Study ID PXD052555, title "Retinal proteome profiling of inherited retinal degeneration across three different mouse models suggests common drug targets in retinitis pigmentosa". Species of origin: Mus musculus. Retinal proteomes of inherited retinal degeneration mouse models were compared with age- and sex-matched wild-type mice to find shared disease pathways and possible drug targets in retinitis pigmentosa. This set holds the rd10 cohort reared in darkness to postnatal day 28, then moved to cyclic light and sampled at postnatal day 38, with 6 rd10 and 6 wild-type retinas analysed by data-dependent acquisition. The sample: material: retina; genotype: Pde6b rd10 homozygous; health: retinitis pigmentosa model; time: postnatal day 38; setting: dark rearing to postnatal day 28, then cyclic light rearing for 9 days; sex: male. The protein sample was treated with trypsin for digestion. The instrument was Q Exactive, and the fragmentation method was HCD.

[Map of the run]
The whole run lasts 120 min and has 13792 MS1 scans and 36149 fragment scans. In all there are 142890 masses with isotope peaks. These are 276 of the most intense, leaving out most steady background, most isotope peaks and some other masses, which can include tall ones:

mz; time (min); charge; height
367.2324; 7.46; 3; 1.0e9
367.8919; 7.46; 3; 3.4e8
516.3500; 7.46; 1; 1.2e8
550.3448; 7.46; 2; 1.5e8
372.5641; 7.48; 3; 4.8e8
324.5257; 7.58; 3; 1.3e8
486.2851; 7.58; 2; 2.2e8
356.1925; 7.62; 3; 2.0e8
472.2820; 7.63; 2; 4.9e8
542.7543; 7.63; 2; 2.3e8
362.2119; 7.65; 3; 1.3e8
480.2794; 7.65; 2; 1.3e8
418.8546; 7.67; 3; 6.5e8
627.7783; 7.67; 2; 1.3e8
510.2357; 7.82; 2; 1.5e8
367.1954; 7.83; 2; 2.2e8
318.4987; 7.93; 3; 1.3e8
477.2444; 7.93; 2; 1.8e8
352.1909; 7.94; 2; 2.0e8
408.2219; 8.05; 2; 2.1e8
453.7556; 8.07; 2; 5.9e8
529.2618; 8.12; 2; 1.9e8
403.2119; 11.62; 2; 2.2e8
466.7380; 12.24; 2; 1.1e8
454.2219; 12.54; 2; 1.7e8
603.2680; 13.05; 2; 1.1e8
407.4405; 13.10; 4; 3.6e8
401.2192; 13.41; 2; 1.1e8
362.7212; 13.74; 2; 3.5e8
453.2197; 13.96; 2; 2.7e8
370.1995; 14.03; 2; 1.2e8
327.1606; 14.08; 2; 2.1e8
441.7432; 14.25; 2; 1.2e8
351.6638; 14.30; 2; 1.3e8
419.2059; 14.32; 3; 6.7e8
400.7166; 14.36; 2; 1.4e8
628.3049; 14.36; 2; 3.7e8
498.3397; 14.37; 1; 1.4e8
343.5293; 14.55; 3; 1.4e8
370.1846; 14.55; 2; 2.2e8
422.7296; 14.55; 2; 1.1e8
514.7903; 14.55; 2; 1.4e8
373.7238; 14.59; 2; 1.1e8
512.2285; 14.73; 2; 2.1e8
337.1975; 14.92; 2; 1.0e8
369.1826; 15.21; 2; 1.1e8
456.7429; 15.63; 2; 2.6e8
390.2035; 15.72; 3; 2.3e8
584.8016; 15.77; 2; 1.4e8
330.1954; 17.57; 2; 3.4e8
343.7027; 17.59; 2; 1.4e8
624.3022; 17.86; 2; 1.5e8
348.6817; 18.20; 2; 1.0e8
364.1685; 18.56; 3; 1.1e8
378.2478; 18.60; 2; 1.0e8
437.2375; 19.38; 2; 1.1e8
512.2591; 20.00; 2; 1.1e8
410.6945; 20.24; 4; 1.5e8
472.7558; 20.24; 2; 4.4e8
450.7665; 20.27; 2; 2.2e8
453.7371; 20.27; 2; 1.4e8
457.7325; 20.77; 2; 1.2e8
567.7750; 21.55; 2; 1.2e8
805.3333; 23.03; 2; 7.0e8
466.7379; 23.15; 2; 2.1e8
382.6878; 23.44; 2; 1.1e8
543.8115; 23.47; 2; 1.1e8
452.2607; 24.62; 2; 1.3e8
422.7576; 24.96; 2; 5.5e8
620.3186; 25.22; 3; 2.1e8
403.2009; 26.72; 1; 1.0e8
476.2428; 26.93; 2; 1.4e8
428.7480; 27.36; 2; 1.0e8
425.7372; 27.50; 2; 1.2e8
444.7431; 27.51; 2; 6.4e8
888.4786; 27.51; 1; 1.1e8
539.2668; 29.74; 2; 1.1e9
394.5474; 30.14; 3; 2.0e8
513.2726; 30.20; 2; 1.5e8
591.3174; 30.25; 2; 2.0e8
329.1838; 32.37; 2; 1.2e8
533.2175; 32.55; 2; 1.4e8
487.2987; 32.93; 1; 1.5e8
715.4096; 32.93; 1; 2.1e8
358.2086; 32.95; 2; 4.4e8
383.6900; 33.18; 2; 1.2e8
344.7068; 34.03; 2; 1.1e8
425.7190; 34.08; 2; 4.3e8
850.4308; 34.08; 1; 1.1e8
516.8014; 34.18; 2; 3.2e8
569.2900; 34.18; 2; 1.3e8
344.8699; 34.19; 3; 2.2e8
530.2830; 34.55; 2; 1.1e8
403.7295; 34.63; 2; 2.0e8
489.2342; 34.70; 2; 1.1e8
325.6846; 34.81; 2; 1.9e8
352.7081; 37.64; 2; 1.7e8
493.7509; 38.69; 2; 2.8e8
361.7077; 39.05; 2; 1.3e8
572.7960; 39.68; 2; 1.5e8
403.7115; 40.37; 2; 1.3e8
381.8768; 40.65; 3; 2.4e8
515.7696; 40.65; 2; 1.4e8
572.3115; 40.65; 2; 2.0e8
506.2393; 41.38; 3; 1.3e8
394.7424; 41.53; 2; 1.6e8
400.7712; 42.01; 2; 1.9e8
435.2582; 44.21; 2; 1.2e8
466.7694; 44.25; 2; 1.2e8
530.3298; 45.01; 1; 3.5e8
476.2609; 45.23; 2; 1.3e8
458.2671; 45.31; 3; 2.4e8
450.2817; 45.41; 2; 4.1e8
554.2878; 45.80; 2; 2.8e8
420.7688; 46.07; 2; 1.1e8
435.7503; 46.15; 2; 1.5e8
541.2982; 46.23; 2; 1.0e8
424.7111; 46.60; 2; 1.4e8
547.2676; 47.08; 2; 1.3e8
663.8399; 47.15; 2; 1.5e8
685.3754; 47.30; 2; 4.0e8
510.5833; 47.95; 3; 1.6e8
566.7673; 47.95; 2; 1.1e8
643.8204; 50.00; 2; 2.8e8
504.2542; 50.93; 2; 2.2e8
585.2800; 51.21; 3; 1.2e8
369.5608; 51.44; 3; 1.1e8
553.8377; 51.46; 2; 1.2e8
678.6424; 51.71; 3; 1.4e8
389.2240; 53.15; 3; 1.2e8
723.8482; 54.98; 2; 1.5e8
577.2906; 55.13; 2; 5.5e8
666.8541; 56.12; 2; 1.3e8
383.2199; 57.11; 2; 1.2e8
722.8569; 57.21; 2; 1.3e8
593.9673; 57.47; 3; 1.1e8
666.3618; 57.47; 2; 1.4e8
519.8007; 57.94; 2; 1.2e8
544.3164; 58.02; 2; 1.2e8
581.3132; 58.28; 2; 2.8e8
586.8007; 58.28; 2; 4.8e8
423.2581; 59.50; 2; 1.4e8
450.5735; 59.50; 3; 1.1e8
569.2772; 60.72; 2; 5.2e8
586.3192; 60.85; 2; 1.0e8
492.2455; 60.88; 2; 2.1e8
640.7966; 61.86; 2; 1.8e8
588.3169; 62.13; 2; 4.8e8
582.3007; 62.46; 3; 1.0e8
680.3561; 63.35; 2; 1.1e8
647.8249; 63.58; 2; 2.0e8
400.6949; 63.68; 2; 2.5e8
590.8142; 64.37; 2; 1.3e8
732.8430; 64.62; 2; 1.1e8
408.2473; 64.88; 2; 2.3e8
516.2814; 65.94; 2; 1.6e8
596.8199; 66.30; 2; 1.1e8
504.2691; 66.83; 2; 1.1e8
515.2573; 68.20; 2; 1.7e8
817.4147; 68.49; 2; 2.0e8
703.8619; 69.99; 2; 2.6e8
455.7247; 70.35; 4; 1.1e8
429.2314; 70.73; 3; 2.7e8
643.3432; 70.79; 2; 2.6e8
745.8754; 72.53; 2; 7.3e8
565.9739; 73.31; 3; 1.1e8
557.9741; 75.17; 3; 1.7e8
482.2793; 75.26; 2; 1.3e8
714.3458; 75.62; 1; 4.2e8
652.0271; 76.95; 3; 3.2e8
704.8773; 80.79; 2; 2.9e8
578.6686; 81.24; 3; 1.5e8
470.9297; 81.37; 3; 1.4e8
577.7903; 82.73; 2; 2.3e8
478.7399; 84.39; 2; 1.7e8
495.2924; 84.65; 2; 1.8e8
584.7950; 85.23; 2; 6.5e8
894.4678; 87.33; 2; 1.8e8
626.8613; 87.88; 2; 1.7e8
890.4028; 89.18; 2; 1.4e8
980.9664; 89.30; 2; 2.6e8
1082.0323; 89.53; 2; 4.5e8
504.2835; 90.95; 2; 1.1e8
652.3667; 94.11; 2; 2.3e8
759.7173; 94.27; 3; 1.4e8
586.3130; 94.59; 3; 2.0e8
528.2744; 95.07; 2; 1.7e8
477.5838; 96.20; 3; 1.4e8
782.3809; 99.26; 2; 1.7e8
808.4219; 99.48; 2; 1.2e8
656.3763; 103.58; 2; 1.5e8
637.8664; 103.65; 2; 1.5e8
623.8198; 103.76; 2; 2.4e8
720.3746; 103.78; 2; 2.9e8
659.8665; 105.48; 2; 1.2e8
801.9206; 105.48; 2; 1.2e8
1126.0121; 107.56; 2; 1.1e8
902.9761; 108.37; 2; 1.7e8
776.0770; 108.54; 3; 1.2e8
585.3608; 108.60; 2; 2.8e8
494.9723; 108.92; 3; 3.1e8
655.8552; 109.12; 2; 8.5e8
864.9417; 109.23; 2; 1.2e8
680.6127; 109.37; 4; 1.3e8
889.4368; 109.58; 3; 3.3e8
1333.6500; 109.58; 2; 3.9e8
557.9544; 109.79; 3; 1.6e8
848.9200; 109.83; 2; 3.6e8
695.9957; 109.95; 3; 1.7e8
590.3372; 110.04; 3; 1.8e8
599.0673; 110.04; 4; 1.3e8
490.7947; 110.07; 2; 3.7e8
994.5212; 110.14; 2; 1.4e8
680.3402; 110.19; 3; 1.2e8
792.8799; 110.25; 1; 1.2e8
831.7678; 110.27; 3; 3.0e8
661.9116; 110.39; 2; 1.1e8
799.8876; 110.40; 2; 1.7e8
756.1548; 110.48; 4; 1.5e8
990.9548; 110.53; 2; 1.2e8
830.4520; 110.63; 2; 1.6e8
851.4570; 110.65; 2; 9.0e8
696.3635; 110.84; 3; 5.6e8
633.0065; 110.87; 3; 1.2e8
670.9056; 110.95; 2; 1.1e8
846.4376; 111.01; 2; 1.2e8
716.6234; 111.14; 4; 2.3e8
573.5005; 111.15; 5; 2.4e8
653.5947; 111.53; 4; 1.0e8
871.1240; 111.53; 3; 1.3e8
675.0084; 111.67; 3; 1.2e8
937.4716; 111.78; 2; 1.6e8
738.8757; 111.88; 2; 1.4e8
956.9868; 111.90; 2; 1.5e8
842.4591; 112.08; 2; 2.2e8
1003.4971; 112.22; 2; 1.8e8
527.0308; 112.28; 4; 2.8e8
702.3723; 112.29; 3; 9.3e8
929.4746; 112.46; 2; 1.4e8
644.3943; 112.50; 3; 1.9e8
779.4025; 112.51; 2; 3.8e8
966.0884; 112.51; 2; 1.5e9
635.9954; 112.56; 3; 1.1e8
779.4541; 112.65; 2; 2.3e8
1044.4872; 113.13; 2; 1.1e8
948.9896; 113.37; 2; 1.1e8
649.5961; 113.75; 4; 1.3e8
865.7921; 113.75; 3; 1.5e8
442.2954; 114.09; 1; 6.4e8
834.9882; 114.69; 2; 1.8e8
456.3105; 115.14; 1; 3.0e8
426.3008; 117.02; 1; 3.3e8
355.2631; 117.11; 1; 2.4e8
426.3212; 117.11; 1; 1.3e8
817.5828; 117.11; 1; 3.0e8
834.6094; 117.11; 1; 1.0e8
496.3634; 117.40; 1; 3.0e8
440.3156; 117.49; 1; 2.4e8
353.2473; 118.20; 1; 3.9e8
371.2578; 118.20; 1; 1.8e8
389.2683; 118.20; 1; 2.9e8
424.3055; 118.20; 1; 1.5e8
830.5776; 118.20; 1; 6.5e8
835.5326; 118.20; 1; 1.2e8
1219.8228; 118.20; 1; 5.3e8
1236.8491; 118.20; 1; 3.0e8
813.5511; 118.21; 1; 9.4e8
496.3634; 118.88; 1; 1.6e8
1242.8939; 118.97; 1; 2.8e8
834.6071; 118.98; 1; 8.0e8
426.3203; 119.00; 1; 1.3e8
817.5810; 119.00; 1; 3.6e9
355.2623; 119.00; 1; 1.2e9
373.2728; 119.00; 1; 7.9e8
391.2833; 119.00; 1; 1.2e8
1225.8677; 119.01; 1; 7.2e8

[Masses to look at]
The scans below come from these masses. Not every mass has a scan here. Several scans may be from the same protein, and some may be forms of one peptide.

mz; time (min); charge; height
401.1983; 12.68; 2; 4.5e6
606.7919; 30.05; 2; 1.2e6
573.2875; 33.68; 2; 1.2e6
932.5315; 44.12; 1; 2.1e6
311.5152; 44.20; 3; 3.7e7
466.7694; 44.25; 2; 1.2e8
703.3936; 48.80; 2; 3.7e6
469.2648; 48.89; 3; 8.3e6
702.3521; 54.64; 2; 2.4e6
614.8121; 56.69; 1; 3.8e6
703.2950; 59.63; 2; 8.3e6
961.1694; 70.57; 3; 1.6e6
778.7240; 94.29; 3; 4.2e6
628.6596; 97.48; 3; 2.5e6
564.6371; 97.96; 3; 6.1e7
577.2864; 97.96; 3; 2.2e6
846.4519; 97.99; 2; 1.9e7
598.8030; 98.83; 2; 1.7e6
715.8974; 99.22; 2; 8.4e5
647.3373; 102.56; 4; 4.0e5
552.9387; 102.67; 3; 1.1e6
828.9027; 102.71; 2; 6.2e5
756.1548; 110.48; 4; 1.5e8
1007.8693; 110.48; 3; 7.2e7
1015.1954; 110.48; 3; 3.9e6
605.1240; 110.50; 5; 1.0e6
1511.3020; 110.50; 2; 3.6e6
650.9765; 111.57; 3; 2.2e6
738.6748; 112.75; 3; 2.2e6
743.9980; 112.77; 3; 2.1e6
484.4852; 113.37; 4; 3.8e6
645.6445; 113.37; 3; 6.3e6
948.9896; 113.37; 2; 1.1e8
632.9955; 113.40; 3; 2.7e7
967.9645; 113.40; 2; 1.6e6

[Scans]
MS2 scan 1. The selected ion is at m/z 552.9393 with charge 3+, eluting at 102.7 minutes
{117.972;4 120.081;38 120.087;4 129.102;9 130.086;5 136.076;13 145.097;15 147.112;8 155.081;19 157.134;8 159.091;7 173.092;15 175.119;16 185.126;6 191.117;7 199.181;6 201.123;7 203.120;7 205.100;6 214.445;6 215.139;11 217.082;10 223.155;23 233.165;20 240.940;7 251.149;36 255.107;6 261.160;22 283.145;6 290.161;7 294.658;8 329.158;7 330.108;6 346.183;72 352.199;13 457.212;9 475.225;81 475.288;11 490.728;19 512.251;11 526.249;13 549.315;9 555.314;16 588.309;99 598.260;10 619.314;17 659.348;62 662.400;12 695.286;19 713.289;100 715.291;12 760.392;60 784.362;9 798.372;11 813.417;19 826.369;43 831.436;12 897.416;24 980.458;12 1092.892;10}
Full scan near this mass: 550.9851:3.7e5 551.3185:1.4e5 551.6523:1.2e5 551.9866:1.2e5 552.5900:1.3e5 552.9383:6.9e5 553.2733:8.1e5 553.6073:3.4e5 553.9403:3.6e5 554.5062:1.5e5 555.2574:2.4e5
Identified fragments:
internal AT-CO 145.097
internal AT-H2O 155.081
internal LA-CO 157.134
internal AT 173.092
y1 175.119
internal LA 185.126
internal LT 215.139
a2 223.155
b2 251.149
y5++ 294.658
y3-NH3 329.158
y3 346.183
b3 352.199
y4-H2O 457.212
y4 475.225
b9-H2O++ 490.728
b10-H2O++ 526.249
y5 588.309
b5 598.260
y6 659.348
b6-H2O 695.286
b6 713.289
y7 760.392
y8-H2O 813.417
b7 826.369
y8 831.436
b8 897.416
b9-H2O 980.458
Proposed peptide: HLTMDDLATALEGNR
Estimated confidence: 99%
Lower-ranked matches: none close
Protein: Branched-chain-amino-acid aminotransferase, cytosolic (Bcat1, P24288)

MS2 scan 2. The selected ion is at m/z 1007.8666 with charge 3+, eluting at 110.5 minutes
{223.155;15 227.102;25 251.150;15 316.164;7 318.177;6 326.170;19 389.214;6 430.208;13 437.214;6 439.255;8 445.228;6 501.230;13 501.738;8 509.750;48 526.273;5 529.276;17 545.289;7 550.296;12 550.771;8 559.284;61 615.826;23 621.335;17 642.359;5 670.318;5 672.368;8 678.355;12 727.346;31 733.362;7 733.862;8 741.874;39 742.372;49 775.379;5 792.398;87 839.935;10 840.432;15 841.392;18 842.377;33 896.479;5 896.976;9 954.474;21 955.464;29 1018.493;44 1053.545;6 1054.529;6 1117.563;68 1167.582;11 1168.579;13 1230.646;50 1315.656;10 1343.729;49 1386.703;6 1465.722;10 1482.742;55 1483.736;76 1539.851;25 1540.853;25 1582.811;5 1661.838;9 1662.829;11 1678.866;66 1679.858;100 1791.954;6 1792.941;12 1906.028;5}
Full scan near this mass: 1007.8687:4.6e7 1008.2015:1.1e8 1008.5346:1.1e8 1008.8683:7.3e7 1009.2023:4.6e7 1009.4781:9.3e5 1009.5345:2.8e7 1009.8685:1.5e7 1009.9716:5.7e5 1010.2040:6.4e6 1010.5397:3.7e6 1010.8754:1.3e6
Identified fragments:
a2 223.155
internal PE 227.102
b2 251.150
internal PAF 316.164
y3 318.177
internal PEV 326.170
y4 389.214
internal PAFN 430.208
b4 437.214
internal PEVI 439.255
b9++ 445.228
b10++ 509.750
y5 526.273
internal PAFNV 529.276
b5 550.296
b11-NH3++ 550.771
b11++ 559.284
b12++ 615.826
b6 621.335
internal PAFNVI 642.359
b13++ 672.368
b7 678.355
y8 727.346
y15-NH3++ 733.362
y15-NH3++ iso1 733.862
y15++ 741.874
y15++ iso1 742.372
b8-NH3 775.379
b8 792.398
y17++ 839.935
y17++ iso1 840.432
y9 841.392
y18++ 896.479
y18++ iso1 896.976
y10 954.474
b10 1018.493
y11 1053.545
b11 1117.563
y12 1167.582
y12 iso1 1168.579
b12 1230.646
b13 1343.729
y15-NH3 1465.722
y15 1482.742
y15 iso1 1483.736
b15 1539.851
b15 iso1 1540.853
y17-NH3 1661.838
y17-NH3 iso1 1662.829
y17 1678.866
y17 iso1 1679.858
y18 1791.954
Proposed peptide: HIADLAGNPEVILPVPAFNVINGGSHAGNK
Estimated confidence: 99%
Lower-ranked matches: none close
Protein: Alpha-enolase (Eno1, P17182)

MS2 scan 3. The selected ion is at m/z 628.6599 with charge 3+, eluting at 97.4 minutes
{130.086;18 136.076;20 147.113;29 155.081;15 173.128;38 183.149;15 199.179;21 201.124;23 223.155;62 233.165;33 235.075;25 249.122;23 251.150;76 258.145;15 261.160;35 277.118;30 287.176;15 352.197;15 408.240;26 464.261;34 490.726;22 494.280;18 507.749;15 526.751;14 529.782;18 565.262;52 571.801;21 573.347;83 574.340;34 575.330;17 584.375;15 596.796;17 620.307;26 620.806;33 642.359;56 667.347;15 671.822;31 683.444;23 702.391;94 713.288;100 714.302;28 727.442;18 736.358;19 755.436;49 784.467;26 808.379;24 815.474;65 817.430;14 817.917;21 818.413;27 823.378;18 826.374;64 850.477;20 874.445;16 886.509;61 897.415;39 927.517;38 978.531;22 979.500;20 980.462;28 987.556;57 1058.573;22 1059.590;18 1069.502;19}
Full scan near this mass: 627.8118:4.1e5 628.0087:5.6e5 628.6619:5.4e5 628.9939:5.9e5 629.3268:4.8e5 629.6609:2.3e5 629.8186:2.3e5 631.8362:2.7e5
Against scan 1, this peptide measures about 227.16 Da heavier. Recurring here: scan 1's b2, b3, b6, b7 and b8. Shifted by that mass, divided by the ion's charge: scan 1's y3 to 573.347 (y5 here), y4 to 702.391 (y6 here), y5 to 815.474 (y7 here), y5++ to 408.240 (y7++ here), y6 to 886.509 (y8 here).
Identified fragments:
y1-NH3 130.086
y1 147.113
a2 223.155
b2 251.150
y5++ 287.176
b3 352.197
y7++ 408.240
b9-H2O++ 490.726
y9++ 494.280
y5 573.347
y6 702.391
b6 713.288
b7-H2O 808.379
y7 815.474
b7 826.374
y8 886.509
b8 897.415
b9-H2O 980.462
y9 987.556
b10 1069.502
Proposed peptide: HLTMDDLATALEGNRVK
Estimated confidence: 99%
Lower-ranked matches: none close
Protein: Branched-chain-amino-acid aminotransferase, cytosolic (Bcat1, P24288)

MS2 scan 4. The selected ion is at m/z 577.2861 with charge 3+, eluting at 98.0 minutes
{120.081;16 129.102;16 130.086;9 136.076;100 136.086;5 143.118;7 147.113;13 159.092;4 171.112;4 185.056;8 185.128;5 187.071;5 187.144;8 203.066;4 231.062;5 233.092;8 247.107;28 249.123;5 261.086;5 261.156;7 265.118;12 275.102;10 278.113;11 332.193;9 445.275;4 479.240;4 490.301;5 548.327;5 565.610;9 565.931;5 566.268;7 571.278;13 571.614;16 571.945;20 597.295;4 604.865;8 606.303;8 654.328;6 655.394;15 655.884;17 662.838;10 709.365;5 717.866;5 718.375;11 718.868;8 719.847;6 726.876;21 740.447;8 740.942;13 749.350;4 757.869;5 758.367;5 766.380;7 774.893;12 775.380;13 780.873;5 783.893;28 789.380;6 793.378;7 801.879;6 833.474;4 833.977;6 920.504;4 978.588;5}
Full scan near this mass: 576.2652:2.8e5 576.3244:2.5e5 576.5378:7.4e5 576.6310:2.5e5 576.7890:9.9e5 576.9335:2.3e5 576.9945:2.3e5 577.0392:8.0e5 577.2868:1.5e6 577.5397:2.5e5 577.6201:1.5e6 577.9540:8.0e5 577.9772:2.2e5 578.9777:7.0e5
Identified fragments:
y1-H2O 129.102
y1-NH3 130.086
imm(Y) 136.076
internal LG-CO 143.118
y1 147.113
internal LG 171.112
b2-NH3 261.086
b2 278.113
p-H2O+++ 571.278
p-NH3+++ 571.614
p-NH3+++ iso1 571.945
y10-H2O++ 597.295
y10++ 606.303
y11-NH3++ 654.328
y11++ 662.838
y12-H2O++ 717.866
y12++ 726.876
y13-H2O++ 774.893
y13-NH3++ 775.380
y13++ 783.893
Proposed peptide: YNQILRIEEELGSK, carrying a calcium ion in place of two protons (+37.947 Da) at an undetermined site
Estimated confidence: 40%
Lower-ranked matches: none close
Protein: Alpha-enolase (Eno1, P17182), if the peptide is right

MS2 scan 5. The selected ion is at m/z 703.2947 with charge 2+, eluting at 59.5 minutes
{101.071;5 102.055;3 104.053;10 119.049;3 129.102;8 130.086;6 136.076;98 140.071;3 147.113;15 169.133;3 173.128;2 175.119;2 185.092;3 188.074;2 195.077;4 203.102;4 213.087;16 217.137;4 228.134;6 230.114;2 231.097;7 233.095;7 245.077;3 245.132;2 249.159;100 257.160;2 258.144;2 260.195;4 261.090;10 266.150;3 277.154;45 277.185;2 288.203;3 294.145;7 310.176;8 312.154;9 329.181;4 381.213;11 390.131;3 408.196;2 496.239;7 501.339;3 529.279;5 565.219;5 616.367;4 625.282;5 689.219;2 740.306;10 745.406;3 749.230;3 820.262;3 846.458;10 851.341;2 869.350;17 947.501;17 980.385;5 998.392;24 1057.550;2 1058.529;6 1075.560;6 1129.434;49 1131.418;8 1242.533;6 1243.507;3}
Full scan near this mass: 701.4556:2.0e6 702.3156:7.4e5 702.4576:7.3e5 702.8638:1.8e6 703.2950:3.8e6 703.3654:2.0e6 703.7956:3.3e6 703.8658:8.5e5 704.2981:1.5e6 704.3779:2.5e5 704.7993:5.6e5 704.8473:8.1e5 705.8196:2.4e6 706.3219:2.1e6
Identified fragments:
imm(E) 102.055
imm(M) 104.053
y1-H2O 129.102
y1-NH3 130.086
imm(Y) 136.076
y1 147.113
internal LM-CO 217.137
internal ME-CO 233.095
internal ED 245.077
internal LM 245.132
a2 249.159
internal ME 261.090
b2 277.154
y2 310.176
y3 381.213
internal MEE 390.131
b3 408.196
y4 496.239
y9++ 565.219
y5 625.282
y6 740.306
y7-H2O 851.341
y7 869.350
y8-H2O 980.385
y8 998.392
y9 1129.434
Proposed peptide: YLMEEDEDAYK
Estimated confidence: 99%
Lower-ranked matches: none close
Protein: Large ribosomal subunit protein uL18 (Rpl5, P47962)

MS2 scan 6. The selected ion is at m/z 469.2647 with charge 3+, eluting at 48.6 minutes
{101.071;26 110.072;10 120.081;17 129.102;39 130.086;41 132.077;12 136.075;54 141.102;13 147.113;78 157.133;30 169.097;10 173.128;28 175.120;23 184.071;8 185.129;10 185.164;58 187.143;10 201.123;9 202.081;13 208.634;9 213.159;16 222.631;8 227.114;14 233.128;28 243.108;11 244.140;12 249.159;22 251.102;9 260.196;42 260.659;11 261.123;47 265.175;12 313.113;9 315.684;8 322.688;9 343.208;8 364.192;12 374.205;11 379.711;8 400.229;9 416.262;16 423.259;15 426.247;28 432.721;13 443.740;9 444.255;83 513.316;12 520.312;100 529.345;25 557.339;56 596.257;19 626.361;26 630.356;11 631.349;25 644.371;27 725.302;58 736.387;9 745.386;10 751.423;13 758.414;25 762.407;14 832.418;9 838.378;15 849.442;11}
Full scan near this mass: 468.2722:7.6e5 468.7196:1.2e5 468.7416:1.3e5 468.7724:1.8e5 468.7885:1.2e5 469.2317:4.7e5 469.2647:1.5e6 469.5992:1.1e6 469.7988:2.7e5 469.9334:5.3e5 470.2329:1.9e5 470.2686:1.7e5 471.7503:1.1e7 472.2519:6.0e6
Identified fragments:
imm(Q) 101.071
y1-H2O 129.102
y1-NH3 130.086
imm(Y) 136.075
y1 147.113
internal VT-CO 173.128
internal SN-H2O 184.071
internal VT 201.123
internal SN 202.081
b4++ 222.631
b2-NH3 227.114
internal PY-CO 233.128
internal NQ 243.108
b2 244.140
y2 260.196
y4++ 260.659
internal PY 261.123
b6++ 322.688
b3 343.208
internal PYI 374.205
b7++ 379.711
a4 416.262
y3 423.259
b4-H2O 426.247
b8++ 443.740
b4 444.255
y4 520.312
a5 529.345
b5 557.339
b6-H2O 626.361
y5-NH3 631.349
b6 644.371
y6-NH3 745.386
b7 758.414
y6 762.407
y7-NH3 832.418
y7 849.442
Proposed peptide: SRVTLSNQPYIK
Estimated confidence: 99%
Lower-ranked matches: none close
Protein: Thy-1 membrane glycoprotein (Thy1, P01831)

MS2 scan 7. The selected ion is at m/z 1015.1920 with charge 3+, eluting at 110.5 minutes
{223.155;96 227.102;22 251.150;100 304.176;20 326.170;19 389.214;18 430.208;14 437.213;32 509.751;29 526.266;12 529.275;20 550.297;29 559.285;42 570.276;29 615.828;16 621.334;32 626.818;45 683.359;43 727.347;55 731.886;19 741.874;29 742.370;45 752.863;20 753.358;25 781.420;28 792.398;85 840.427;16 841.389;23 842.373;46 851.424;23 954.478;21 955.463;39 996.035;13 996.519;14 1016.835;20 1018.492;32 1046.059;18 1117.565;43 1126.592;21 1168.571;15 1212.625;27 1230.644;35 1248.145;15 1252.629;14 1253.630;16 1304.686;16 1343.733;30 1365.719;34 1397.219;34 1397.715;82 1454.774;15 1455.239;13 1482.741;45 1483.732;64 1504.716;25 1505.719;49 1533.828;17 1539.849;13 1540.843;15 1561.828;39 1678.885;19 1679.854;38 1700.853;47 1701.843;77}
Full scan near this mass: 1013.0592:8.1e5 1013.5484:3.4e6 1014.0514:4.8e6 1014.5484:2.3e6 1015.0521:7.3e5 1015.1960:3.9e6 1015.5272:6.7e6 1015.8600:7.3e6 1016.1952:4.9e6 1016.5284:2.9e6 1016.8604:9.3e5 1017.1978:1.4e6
Identified fragments: nothing assigned
Proposed peptide: no peptide assigned

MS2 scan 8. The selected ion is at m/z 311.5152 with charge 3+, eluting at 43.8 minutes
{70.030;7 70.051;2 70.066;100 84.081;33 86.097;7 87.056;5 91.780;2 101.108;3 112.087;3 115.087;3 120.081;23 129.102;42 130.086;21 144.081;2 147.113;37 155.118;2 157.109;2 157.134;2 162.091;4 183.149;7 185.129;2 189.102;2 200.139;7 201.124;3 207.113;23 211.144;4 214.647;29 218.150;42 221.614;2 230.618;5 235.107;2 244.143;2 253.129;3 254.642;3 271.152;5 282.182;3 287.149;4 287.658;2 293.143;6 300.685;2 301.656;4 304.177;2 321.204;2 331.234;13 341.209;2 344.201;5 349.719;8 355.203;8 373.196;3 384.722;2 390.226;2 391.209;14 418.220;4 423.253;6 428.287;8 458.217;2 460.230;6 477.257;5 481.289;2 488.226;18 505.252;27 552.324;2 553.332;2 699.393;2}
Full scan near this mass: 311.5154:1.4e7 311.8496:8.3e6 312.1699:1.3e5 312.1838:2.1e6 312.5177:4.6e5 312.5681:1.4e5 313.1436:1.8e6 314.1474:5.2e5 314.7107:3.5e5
Identified fragments:
imm(P) 70.066
imm(K-NH3) 84.081
imm(L/I) 86.097
imm(N) 87.056
imm(K) 101.108
imm(R-NH3) 112.087
imm(F) 120.081
y1-H2O 129.102
y1-NH3 130.086
y1 147.113
internal LA-CO 157.134
internal PL-CO 183.149
internal LA 185.129
y2-H2O 200.139
y2-NH3 201.124
a2 207.113
internal PL 211.144
y4++ 214.647
y2 218.150
b2 235.107
b4++ 253.129
internal RN 271.152
internal PLA 282.182
b5-NH3++ 293.143
b5++ 301.656
internal FR 304.177
y3 331.234
y6-NH3++ 341.209
y6++ 349.719
b3-H2O 373.196
b3 391.209
internal FRN 418.220
y7++ 423.253
y4 428.287
a4 477.257
internal RNPL 481.289
b4-NH3 488.226
b4 505.252
Proposed peptide: SFRNPLAK
Estimated confidence: 99%
Lower-ranked matches: none close
Protein: Alpha-enolase (Eno1, P17182)

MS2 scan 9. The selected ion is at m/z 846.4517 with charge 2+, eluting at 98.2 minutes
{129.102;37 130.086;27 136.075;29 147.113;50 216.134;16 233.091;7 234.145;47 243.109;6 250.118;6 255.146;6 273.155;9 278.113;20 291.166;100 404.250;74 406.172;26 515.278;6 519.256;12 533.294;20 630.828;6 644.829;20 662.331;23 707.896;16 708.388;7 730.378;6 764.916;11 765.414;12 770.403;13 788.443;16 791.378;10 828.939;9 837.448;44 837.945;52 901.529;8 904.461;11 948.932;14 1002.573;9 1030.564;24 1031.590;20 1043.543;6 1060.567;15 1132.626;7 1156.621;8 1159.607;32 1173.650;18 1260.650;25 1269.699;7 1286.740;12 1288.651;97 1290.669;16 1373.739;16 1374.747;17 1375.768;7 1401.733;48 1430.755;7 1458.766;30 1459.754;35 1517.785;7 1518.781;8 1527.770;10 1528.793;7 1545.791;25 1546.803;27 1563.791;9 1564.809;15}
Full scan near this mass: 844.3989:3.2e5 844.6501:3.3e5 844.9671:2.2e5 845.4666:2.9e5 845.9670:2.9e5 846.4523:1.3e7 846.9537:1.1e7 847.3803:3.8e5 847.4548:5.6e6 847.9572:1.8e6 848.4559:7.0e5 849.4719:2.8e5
Identified fragments:
y1-H2O 129.102
y1-NH3 130.086
imm(Y) 136.075
y1 147.113
y2-H2O 216.134
y2 234.145
internal NQ 243.109
a2 250.118
y3-H2O 273.155
b2 278.113
y3 291.166
y4 404.250
b3 406.172
y5-H2O 515.278
b4 519.256
y5 533.294
b10++ 644.829
y6 662.331
y12++ 707.896
y13++ 764.916
y13++ iso1 765.414
b6 788.443
y7 791.378
p-H2O++ 837.448
p-NH3++ 837.945
b7 901.529
y8 904.461
a8 1002.573
b8 1030.564
y9-NH3 1043.543
y9 1060.567
y10-NH3 1156.621
b9 1159.607
y10 1173.650
a10 1260.650
y11-NH3 1269.699
y11 1286.740
b10 1288.651
a11 1373.739
a11 iso1 1374.747
b11 1401.733
a12 1430.755
b12 1458.766
a13 1517.785
a13 iso1 1518.781
b13-H2O 1527.770
b13 1545.791
b13 iso1 1546.803
Proposed peptide: YNQILRIEEELGSK
Estimated confidence: 99%
Lower-ranked matches: none close
Protein: Alpha-enolase (Eno1, P17182)

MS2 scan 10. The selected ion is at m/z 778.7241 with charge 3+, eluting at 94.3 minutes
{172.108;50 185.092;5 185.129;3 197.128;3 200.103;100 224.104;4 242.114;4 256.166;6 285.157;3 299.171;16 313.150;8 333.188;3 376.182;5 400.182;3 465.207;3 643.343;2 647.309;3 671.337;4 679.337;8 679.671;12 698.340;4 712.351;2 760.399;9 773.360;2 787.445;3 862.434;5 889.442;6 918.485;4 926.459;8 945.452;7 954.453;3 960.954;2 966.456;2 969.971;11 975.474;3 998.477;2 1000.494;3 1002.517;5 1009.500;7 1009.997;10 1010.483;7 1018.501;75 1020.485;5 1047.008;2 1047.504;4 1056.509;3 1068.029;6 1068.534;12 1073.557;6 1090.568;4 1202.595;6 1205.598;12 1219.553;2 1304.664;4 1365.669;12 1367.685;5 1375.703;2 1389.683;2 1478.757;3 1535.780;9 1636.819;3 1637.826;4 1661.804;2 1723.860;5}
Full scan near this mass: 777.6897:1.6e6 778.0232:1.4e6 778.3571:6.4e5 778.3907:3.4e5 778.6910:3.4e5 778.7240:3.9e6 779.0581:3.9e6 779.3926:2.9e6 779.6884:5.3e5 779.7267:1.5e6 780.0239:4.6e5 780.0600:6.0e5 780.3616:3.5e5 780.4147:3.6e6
Identified fragments: nothing assigned
Proposed peptide: no confident match

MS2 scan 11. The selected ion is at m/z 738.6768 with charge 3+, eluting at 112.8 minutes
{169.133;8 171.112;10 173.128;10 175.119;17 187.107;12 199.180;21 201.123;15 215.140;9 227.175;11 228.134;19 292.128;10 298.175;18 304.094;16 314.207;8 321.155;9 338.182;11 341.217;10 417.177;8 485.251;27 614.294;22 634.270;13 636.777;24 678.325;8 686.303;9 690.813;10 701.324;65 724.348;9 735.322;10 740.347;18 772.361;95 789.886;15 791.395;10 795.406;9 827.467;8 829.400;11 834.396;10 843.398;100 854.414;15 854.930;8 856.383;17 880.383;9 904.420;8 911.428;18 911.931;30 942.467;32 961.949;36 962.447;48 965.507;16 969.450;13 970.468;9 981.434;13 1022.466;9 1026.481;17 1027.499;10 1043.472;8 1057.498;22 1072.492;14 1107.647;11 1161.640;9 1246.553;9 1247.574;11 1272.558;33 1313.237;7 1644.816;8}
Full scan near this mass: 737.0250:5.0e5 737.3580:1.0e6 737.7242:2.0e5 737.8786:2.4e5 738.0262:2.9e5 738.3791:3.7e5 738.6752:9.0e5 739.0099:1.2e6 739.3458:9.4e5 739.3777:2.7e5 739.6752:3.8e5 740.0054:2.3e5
Identified fragments: nothing assigned
Proposed peptide: none found

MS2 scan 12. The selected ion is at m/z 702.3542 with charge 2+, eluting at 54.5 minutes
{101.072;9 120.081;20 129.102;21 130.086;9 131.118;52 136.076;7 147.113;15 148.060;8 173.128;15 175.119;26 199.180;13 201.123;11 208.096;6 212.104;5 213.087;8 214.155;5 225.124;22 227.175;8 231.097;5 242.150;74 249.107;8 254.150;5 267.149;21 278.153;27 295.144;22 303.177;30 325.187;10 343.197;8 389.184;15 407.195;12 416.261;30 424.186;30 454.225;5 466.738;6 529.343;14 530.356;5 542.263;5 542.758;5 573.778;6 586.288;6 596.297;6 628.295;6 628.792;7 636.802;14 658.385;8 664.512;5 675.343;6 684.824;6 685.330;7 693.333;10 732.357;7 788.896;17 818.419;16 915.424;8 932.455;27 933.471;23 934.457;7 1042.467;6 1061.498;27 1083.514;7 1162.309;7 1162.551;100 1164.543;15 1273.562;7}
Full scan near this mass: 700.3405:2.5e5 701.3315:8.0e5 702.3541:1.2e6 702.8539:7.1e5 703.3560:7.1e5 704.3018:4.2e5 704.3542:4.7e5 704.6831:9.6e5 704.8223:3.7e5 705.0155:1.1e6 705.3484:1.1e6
Identified fragments:
imm(Q) 101.072
y1 175.119
internal LL-CO 199.180
internal TE-H2O 213.087
a2 214.155
b2-NH3 225.124
internal LL 227.175
internal TE 231.097
b2 242.150
y2 303.177
b3-H2O 325.187
b3 343.197
y3 416.261
b4-H2O 454.225
y7++ 466.738
y4 529.343
b5 586.288
y10-H2O++ 636.802
y5 658.385
p-H2O++ 693.333
y6 818.419
y7-NH3 915.424
y7 932.455
y8 1061.498
b9-H2O 1083.514
y9 1162.551
y10-NH3 1273.562
Proposed peptide: LQTENC[+57.0215]ELLQR
Estimated confidence: 99%
Lower-ranked matches: none close
Protein: General vesicular transport factor p115 (Uso1, Q9Z1Z0)

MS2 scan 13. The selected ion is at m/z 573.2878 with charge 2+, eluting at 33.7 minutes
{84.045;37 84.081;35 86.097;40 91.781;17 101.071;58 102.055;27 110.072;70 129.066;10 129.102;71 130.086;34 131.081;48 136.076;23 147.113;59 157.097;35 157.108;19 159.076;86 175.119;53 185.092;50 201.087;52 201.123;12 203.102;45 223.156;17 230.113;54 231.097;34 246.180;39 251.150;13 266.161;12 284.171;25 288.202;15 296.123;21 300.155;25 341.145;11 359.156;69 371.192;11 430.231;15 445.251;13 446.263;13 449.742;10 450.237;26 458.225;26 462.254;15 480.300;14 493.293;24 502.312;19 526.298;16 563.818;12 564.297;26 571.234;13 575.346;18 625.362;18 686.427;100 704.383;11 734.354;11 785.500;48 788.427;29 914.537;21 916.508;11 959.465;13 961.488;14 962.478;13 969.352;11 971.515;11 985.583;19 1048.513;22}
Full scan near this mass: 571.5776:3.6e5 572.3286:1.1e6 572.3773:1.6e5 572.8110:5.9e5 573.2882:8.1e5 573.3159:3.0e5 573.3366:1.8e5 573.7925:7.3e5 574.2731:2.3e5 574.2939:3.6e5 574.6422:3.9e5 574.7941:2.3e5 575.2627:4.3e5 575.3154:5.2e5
Identified fragments:
imm(E-H2O) 84.045
imm(K-NH3) 84.081
imm(L/I) 86.097
imm(Q) 101.071
imm(E) 102.055
y1-H2O 129.102
y1-NH3 130.086
y1 147.113
a2 157.097
b2 185.092
y2 246.180
b3-H2O 296.123
internal QEI 371.192
internal QEIS 458.225
y4 462.254
b5 571.234
y5 575.346
y6 704.383
y8 961.488
y9 1048.513
Proposed peptide: PSEQEISEVK
Estimated confidence: 99%
Lower-ranked matches: none close
Protein: Brefeldin A-inhibited guanine nucleotide-exchange protein 1 (Arfgef1, G3X9K3)

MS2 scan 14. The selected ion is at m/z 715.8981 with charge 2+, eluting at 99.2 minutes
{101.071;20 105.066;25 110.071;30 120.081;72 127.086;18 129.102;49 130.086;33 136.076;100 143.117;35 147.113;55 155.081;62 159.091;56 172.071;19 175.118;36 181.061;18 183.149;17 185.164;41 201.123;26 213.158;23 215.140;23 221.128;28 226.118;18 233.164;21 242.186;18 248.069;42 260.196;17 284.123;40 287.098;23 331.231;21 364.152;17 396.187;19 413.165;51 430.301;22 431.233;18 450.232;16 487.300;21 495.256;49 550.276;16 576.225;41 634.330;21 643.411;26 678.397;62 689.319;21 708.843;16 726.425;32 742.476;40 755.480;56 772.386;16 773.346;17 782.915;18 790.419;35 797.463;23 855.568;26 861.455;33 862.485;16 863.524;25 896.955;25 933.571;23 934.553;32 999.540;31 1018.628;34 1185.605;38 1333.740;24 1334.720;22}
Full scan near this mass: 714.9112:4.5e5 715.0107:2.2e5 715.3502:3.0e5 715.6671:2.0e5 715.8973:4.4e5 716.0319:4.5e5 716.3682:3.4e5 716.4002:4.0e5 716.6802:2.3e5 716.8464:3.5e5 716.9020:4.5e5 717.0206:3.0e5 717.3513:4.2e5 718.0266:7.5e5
Identified fragments:
a2 127.086
y1-H2O 129.102
y1-NH3 130.086
imm(Y) 136.076
y1 147.113
b2 155.081
y2-H2O 242.186
y2 260.196
b3 284.123
y3 331.231
b4 413.165
y4 430.301
b5 576.225
y6 643.411
b6 689.319
y7 742.476
y8 855.568
y9 1018.628
y12 1333.740
Proposed peptide: PGEEYIVNVVALK
Estimated confidence: 99%
Lower-ranked matches: none close
Protein: Tenascin-R (Tnr, Q8BYI9)

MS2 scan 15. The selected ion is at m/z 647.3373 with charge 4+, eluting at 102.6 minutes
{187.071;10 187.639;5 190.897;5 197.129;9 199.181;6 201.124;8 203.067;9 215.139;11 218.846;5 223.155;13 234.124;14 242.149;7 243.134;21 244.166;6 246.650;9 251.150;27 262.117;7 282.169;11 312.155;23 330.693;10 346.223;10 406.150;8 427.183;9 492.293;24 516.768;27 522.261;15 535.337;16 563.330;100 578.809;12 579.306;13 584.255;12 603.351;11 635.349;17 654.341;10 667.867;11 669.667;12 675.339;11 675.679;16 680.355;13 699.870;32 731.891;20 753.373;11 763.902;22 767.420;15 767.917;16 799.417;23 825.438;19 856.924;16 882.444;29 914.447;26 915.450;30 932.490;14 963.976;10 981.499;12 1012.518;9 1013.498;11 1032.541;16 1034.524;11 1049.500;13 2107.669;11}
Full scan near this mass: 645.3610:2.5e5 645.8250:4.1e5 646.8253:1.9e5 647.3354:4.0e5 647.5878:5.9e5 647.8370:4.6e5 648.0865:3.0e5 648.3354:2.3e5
Identified fragments:
internal DA 187.071
internal PV 197.129
internal EI-CO 215.139
a2 223.155
internal LQ 242.149
internal EI 243.134
b4++ 246.650
b2 251.150
b5++ 282.169
internal PVD 312.155
b6++ 330.693
b3-H2O 346.223
internal PVDD 427.183
b4 492.293
y8++ 522.261
a5 535.337
b5 563.330
y9++ 578.809
y9++ iso1 579.306
y10-CH4SO++ 603.351
y10++ 635.349
y11-CH4SO++ 667.867
y17+++ 675.339
y17+++ iso1 675.679
y11++ 699.870
y12++ 763.902
y13-CH4SO++ 767.420
y13-CH4SO++ iso1 767.917
y13++ 799.417
y14++ 856.924
y15-CH4SO++ 882.444
y15++ 914.447
y16++ 963.976
Proposed peptide: HLLQAPVDDAQEILHSRFPM[+15.9949]PR
Estimated confidence: 99%
Lower-ranked matches: none close
Protein: Protein transport protein Sec23A (Sec23a, Q01405)

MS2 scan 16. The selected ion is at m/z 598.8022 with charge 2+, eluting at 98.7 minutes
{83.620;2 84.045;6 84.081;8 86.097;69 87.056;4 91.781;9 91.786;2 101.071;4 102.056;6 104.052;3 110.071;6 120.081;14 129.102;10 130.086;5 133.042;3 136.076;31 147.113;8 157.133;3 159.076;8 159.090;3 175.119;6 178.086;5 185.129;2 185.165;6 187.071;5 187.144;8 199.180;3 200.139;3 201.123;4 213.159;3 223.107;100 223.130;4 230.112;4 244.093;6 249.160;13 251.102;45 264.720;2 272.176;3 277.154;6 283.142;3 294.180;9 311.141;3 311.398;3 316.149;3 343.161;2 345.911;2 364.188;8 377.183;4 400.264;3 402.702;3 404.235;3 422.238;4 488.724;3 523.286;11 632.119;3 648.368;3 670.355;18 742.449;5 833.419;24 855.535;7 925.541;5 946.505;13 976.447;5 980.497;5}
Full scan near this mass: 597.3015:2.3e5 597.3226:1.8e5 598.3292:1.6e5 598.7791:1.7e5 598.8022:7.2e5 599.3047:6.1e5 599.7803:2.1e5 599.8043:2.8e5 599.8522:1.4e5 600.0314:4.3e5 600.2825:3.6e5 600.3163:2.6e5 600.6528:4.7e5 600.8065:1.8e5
Identified fragments:
imm(Q-NH3) 84.045
imm(K-NH3) 84.081
imm(L/I) 86.097
imm(Q) 101.071
imm(F) 120.081
y1-H2O 129.102
y1-NH3 130.086
imm(Y) 136.076
y1 147.113
a2 223.107
internal TQ 230.112
b2 251.102
y2-NH3 277.154
internal YF-CO 283.142
y2 294.180
internal YF 311.141
b3 364.188
internal FTQ 377.183
y3 422.238
y4 523.286
y5 670.355
y6 833.419
y7 946.505
Proposed peptide: SYLYFTQFK
Estimated confidence: 99%
Lower-ranked matches: none close
Protein: Myeloid-derived growth factor (Mydgf, Q9CPT4)

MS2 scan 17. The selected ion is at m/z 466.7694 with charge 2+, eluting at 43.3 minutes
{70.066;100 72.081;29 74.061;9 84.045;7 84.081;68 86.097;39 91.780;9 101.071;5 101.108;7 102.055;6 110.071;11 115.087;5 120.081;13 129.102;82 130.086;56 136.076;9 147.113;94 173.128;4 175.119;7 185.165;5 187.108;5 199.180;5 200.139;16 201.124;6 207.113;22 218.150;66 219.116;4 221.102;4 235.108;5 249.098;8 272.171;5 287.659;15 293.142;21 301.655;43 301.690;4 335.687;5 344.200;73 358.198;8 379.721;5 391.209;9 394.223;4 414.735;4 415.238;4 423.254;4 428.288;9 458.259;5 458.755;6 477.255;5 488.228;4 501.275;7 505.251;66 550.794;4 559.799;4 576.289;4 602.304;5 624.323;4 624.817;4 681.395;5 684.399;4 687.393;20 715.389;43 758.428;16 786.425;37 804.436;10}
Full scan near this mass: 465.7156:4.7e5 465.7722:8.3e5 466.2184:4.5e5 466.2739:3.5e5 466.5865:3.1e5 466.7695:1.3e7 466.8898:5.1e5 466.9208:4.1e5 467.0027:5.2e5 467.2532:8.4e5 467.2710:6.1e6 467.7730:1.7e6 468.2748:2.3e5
The same neutral mass as scan 8, in a different charge state and at about the same time. Recurring here: that scan's b2, b3, b4, b5++, y1, y2, y4 and y7++.
Identified fragments:
imm(P) 70.066
imm(K-NH3) 84.081
imm(L/I) 86.097
imm(K) 101.108
imm(F) 120.081
y1-H2O 129.102
y1-NH3 130.086
y1 147.113
y2-H2O 200.139
y2-NH3 201.124
a2 207.113
y2 218.150
b2 235.108
b5-NH3++ 293.142
b5++ 301.655
b6++ 358.198
b3 391.209
y7-NH3++ 414.735
y7-NH3++ iso1 415.238
y7++ 423.254
y4 428.288
p-NH3++ 458.259
a4 477.255
b4-NH3 488.228
b4 505.251
b5 602.304
a6 687.393
b6 715.389
a7 758.428
b7 786.425
Proposed peptide: SFRNPLAK
Estimated confidence: 99%
Lower-ranked matches: none close
Protein: Alpha-enolase (Eno1, P17182)

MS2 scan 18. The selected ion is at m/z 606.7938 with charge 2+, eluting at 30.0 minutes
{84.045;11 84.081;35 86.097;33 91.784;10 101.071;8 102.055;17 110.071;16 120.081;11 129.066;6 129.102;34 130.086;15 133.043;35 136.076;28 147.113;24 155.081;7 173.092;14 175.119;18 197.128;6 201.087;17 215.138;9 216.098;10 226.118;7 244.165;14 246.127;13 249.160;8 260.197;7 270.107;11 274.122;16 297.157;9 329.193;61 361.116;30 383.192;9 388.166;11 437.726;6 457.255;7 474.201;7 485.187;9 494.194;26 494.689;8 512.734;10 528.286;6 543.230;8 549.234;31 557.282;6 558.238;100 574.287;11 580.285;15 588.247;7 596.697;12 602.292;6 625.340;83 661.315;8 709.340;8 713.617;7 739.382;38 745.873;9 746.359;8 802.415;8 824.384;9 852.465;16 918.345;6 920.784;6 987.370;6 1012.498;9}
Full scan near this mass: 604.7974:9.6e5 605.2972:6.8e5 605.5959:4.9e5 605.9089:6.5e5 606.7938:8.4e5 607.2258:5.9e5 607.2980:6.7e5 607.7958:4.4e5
Identified fragments:
imm(E-H2O) 84.045
imm(L/I) 86.097
imm(Q) 101.071
imm(E) 102.055
imm(C(cam)) 133.043
a2 173.092
y1 175.119
b2 201.087
internal PAQ 297.157
y3 329.193
b3 361.116
internal C[+57.0215]LN 388.166
y4 457.255
b4 474.201
y5 528.286
b5 588.247
y6 625.340
y7 739.382
y8 852.465
y9 1012.498
Proposed peptide: AEC[+57.0215]LNPAQPGR
Estimated confidence: 99%
Lower-ranked matches: none close
Protein: Nidogen-1 (Nid1, P10493)

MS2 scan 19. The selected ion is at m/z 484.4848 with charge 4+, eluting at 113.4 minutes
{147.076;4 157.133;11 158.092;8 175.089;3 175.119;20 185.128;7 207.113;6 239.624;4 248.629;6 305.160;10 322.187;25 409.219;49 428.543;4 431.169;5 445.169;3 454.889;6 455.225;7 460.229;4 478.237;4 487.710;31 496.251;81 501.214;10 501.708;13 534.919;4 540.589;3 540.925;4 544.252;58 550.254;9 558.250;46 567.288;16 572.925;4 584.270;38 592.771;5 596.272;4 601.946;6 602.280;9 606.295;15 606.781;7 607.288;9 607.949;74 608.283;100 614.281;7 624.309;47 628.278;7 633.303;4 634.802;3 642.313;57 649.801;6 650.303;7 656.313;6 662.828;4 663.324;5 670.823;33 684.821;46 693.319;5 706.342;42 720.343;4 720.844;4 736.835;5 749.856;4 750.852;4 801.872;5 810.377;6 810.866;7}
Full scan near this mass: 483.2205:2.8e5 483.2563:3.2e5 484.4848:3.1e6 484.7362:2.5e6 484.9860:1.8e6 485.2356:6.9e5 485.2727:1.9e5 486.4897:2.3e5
Identified fragments:
a2 157.133
y1-NH3 158.092
y1 175.119
b2 185.128
y4-H2O++ 239.624
y4++ 248.629
y2-NH3 305.160
y2 322.187
y3 409.219
y4-H2O 478.237
y4 496.251
y5 567.288
y6-H2O 606.295
y6-NH3 607.288
y6 624.309
y14-NH3++ 801.872
y14++ 810.377
Proposed peptide: LAMQEFMILPVGASSFR with a calcium ion in place of two protons (+37.947 Da) (unlocalised)
Estimated confidence: 90%
Lower-ranked matches: none close
Protein: Alpha-enolase (Eno1, P17182)

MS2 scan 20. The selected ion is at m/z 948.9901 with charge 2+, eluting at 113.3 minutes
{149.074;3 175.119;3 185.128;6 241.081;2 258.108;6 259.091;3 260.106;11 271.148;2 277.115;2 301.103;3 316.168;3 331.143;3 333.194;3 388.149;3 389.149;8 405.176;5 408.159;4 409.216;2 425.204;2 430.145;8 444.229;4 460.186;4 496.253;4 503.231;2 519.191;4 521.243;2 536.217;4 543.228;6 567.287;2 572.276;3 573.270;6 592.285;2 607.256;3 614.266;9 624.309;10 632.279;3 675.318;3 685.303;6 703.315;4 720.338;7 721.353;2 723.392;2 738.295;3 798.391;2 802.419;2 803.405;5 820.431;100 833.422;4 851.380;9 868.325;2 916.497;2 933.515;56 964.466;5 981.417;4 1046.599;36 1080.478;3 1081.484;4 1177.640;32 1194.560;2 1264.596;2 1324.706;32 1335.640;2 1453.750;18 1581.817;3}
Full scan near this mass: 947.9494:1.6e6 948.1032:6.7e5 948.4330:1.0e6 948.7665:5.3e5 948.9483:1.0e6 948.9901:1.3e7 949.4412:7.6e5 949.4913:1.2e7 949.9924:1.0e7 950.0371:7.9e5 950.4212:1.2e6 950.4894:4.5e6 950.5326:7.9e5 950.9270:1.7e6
Compared with scan 19, the neutral mass is about 37.94 Da lighter. Recurring here: scan 19's b2, y1, y3, y4, y5 and y6.
Identified fragments:
y1 175.119
b2 185.128
internal QE 258.108
internal MQ 260.106
internal EF 277.115
b3 316.168
internal AMQ 331.143
internal MQE 389.149
internal QEF 405.176
internal EFM 408.159
y3 409.216
b4 444.229
internal AMQE 460.186
y4 496.253
internal EFMI 521.243
internal MQEF 536.217
y5 567.287
b5 573.270
y6 624.309
b6-NH3 703.315
b6 720.338
y8-H2O 802.419
y8-NH3 803.405
y8 820.431
b7 851.380
y9 933.515
b8 964.466
y10 1046.599
y11 1177.640
y12 1324.706
y13 1453.750
y14 1581.817
Proposed peptide: LAMQEFMILPVGASSFR
Estimated confidence: 99%
Lower-ranked matches: none close
Protein: Alpha-enolase (Eno1, P17182)

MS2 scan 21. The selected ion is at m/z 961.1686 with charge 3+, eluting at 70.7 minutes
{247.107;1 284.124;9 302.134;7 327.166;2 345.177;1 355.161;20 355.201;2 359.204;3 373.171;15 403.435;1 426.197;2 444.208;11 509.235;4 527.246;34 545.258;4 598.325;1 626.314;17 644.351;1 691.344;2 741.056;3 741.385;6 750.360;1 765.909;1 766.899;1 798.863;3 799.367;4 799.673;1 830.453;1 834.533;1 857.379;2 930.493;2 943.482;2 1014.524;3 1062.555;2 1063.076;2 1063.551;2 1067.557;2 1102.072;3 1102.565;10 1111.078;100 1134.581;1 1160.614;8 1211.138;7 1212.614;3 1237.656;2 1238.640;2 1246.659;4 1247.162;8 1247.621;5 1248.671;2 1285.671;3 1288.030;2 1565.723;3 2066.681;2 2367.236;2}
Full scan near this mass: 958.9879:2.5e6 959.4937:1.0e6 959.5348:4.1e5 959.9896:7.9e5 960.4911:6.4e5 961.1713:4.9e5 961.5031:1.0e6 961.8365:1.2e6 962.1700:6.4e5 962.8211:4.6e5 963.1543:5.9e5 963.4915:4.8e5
Identified fragments: nothing assigned
Proposed peptide: unidentified

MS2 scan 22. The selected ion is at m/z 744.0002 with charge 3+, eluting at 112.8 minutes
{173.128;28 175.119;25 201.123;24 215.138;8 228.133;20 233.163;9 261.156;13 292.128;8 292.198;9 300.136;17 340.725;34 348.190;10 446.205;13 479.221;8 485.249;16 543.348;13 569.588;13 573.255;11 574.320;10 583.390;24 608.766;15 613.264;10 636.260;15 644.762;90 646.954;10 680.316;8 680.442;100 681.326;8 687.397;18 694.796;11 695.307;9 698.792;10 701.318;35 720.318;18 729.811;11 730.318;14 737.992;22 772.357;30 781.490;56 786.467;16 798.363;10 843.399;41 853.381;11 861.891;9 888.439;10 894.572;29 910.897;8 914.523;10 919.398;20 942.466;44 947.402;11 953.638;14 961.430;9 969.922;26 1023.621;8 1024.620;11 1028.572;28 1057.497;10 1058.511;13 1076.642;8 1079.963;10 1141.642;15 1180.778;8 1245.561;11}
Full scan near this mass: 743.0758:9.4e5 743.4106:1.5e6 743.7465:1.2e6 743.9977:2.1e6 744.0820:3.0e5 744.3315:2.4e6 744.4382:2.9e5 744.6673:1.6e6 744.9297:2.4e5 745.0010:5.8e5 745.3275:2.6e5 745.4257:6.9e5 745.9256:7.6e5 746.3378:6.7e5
Identified fragments: nothing assigned
Proposed peptide: no confident match

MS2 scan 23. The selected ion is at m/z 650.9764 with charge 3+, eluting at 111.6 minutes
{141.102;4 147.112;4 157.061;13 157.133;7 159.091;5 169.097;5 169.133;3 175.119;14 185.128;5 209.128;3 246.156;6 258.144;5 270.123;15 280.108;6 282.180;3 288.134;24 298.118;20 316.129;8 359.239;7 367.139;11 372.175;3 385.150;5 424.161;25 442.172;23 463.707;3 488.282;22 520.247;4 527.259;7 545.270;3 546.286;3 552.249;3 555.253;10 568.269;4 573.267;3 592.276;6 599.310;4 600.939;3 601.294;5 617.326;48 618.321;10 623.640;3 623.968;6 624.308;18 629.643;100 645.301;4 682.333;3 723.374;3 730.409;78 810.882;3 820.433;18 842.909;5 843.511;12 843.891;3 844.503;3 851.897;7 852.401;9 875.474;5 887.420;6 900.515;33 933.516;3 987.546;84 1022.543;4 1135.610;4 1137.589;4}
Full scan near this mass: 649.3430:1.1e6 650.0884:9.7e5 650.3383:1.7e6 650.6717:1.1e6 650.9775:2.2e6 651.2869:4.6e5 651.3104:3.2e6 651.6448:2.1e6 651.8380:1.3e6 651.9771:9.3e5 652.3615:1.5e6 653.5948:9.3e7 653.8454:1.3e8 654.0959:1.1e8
Identified fragments:
a2 157.133
y1 175.119
b2 185.128
y6 624.308
p-CH4SO+++ 629.643
p-NH3+++ 645.301
y7 723.374
y8 820.433
y9 933.516
Proposed peptide: LAMQEFM[+15.9949]ILPVGASSFR with a calcium ion in place of two protons (+37.947 Da); the site is not settled
Estimated confidence: 25%
Lower-ranked matches: LAM[+15.9949]QEFMILPVGASSFR with a calcium ion in place of two protons (+37.947 Da); the site is not settled [10%]
The peaks do not settle the modification site.
Protein: Alpha-enolase (Eno1, P17182), if the peptide is right

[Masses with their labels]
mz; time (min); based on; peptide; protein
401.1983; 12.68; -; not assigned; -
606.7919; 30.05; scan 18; AEC[+57.0215]LNPAQPGR; Nid1
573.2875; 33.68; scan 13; PSEQEISEVK; Arfgef1
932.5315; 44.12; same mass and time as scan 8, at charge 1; SFRNPLAK; Eno1
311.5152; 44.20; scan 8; SFRNPLAK; Eno1
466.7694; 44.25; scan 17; SFRNPLAK; Eno1
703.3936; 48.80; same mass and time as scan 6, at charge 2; SRVTLSNQPYIK; Thy1
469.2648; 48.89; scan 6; SRVTLSNQPYIK; Thy1
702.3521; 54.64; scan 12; LQTENC[+57.0215]ELLQR; Uso1
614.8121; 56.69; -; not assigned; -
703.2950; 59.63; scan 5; YLMEEDEDAYK; Rpl5
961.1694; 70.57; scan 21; not assigned; -
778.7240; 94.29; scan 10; not assigned; -
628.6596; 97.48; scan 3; HLTMDDLATALEGNRVK; Bcat1
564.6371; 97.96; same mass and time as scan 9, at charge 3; YNQILRIEEELGSK; Eno1
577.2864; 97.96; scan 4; YNQILRIEEELGSK with a calcium ion in place of two protons (+37.947 Da) (unlocalised) (only a guess); Eno1, if the peptide is right
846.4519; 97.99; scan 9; YNQILRIEEELGSK; Eno1
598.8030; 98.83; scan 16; SYLYFTQFK; Mydgf
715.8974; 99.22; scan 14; PGEEYIVNVVALK; Tnr
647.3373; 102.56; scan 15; HLLQAPVDDAQEILHSRFPM[+15.9949]PR; Sec23a
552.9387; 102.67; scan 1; HLTMDDLATALEGNR; Bcat1
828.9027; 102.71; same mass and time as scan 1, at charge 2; HLTMDDLATALEGNR; Bcat1
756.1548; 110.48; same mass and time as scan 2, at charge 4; HIADLAGNPEVILPVPAFNVINGGSHAGNK; Eno1
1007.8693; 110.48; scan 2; HIADLAGNPEVILPVPAFNVINGGSHAGNK; Eno1
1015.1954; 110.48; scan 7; not assigned; -
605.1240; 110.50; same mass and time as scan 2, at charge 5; HIADLAGNPEVILPVPAFNVINGGSHAGNK; Eno1
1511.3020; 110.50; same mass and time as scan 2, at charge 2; HIADLAGNPEVILPVPAFNVINGGSHAGNK; Eno1
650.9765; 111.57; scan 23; LAMQEFM[+15.9949]ILPVGASSFR + a calcium ion in place of two protons (+37.947 Da) (site open) (only a guess); Eno1, if the peptide is right
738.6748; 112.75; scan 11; not assigned; -
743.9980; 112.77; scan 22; not assigned; -
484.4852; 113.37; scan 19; LAMQEFMILPVGASSFR with a calcium ion in place of two protons (+37.947 Da) (unlocalised); Eno1
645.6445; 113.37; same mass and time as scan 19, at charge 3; LAMQEFMILPVGASSFR with a calcium ion in place of two protons (+37.947 Da) (unlocalised); Eno1
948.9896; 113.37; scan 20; LAMQEFMILPVGASSFR; Eno1
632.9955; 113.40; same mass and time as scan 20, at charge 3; LAMQEFMILPVGASSFR; Eno1
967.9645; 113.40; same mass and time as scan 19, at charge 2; LAMQEFMILPVGASSFR plus a calcium ion in place of two protons (+37.947 Da), site not determined; Eno1

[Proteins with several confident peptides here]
- Scans 1 and 3: 2 peptides of Branched-chain-amino-acid aminotransferase, cytosolic (Bcat1, P24288). These scans cover residues 310-326 of its 386 residues.
- Scans 2, 8, 9, 17, 19 and 20: 4 peptides of Alpha-enolase (Eno1, P17182). These scans cover residues 133-179, 407-420 and 427-434 of its 434 residues. Scans 4 and 23 may belong here too.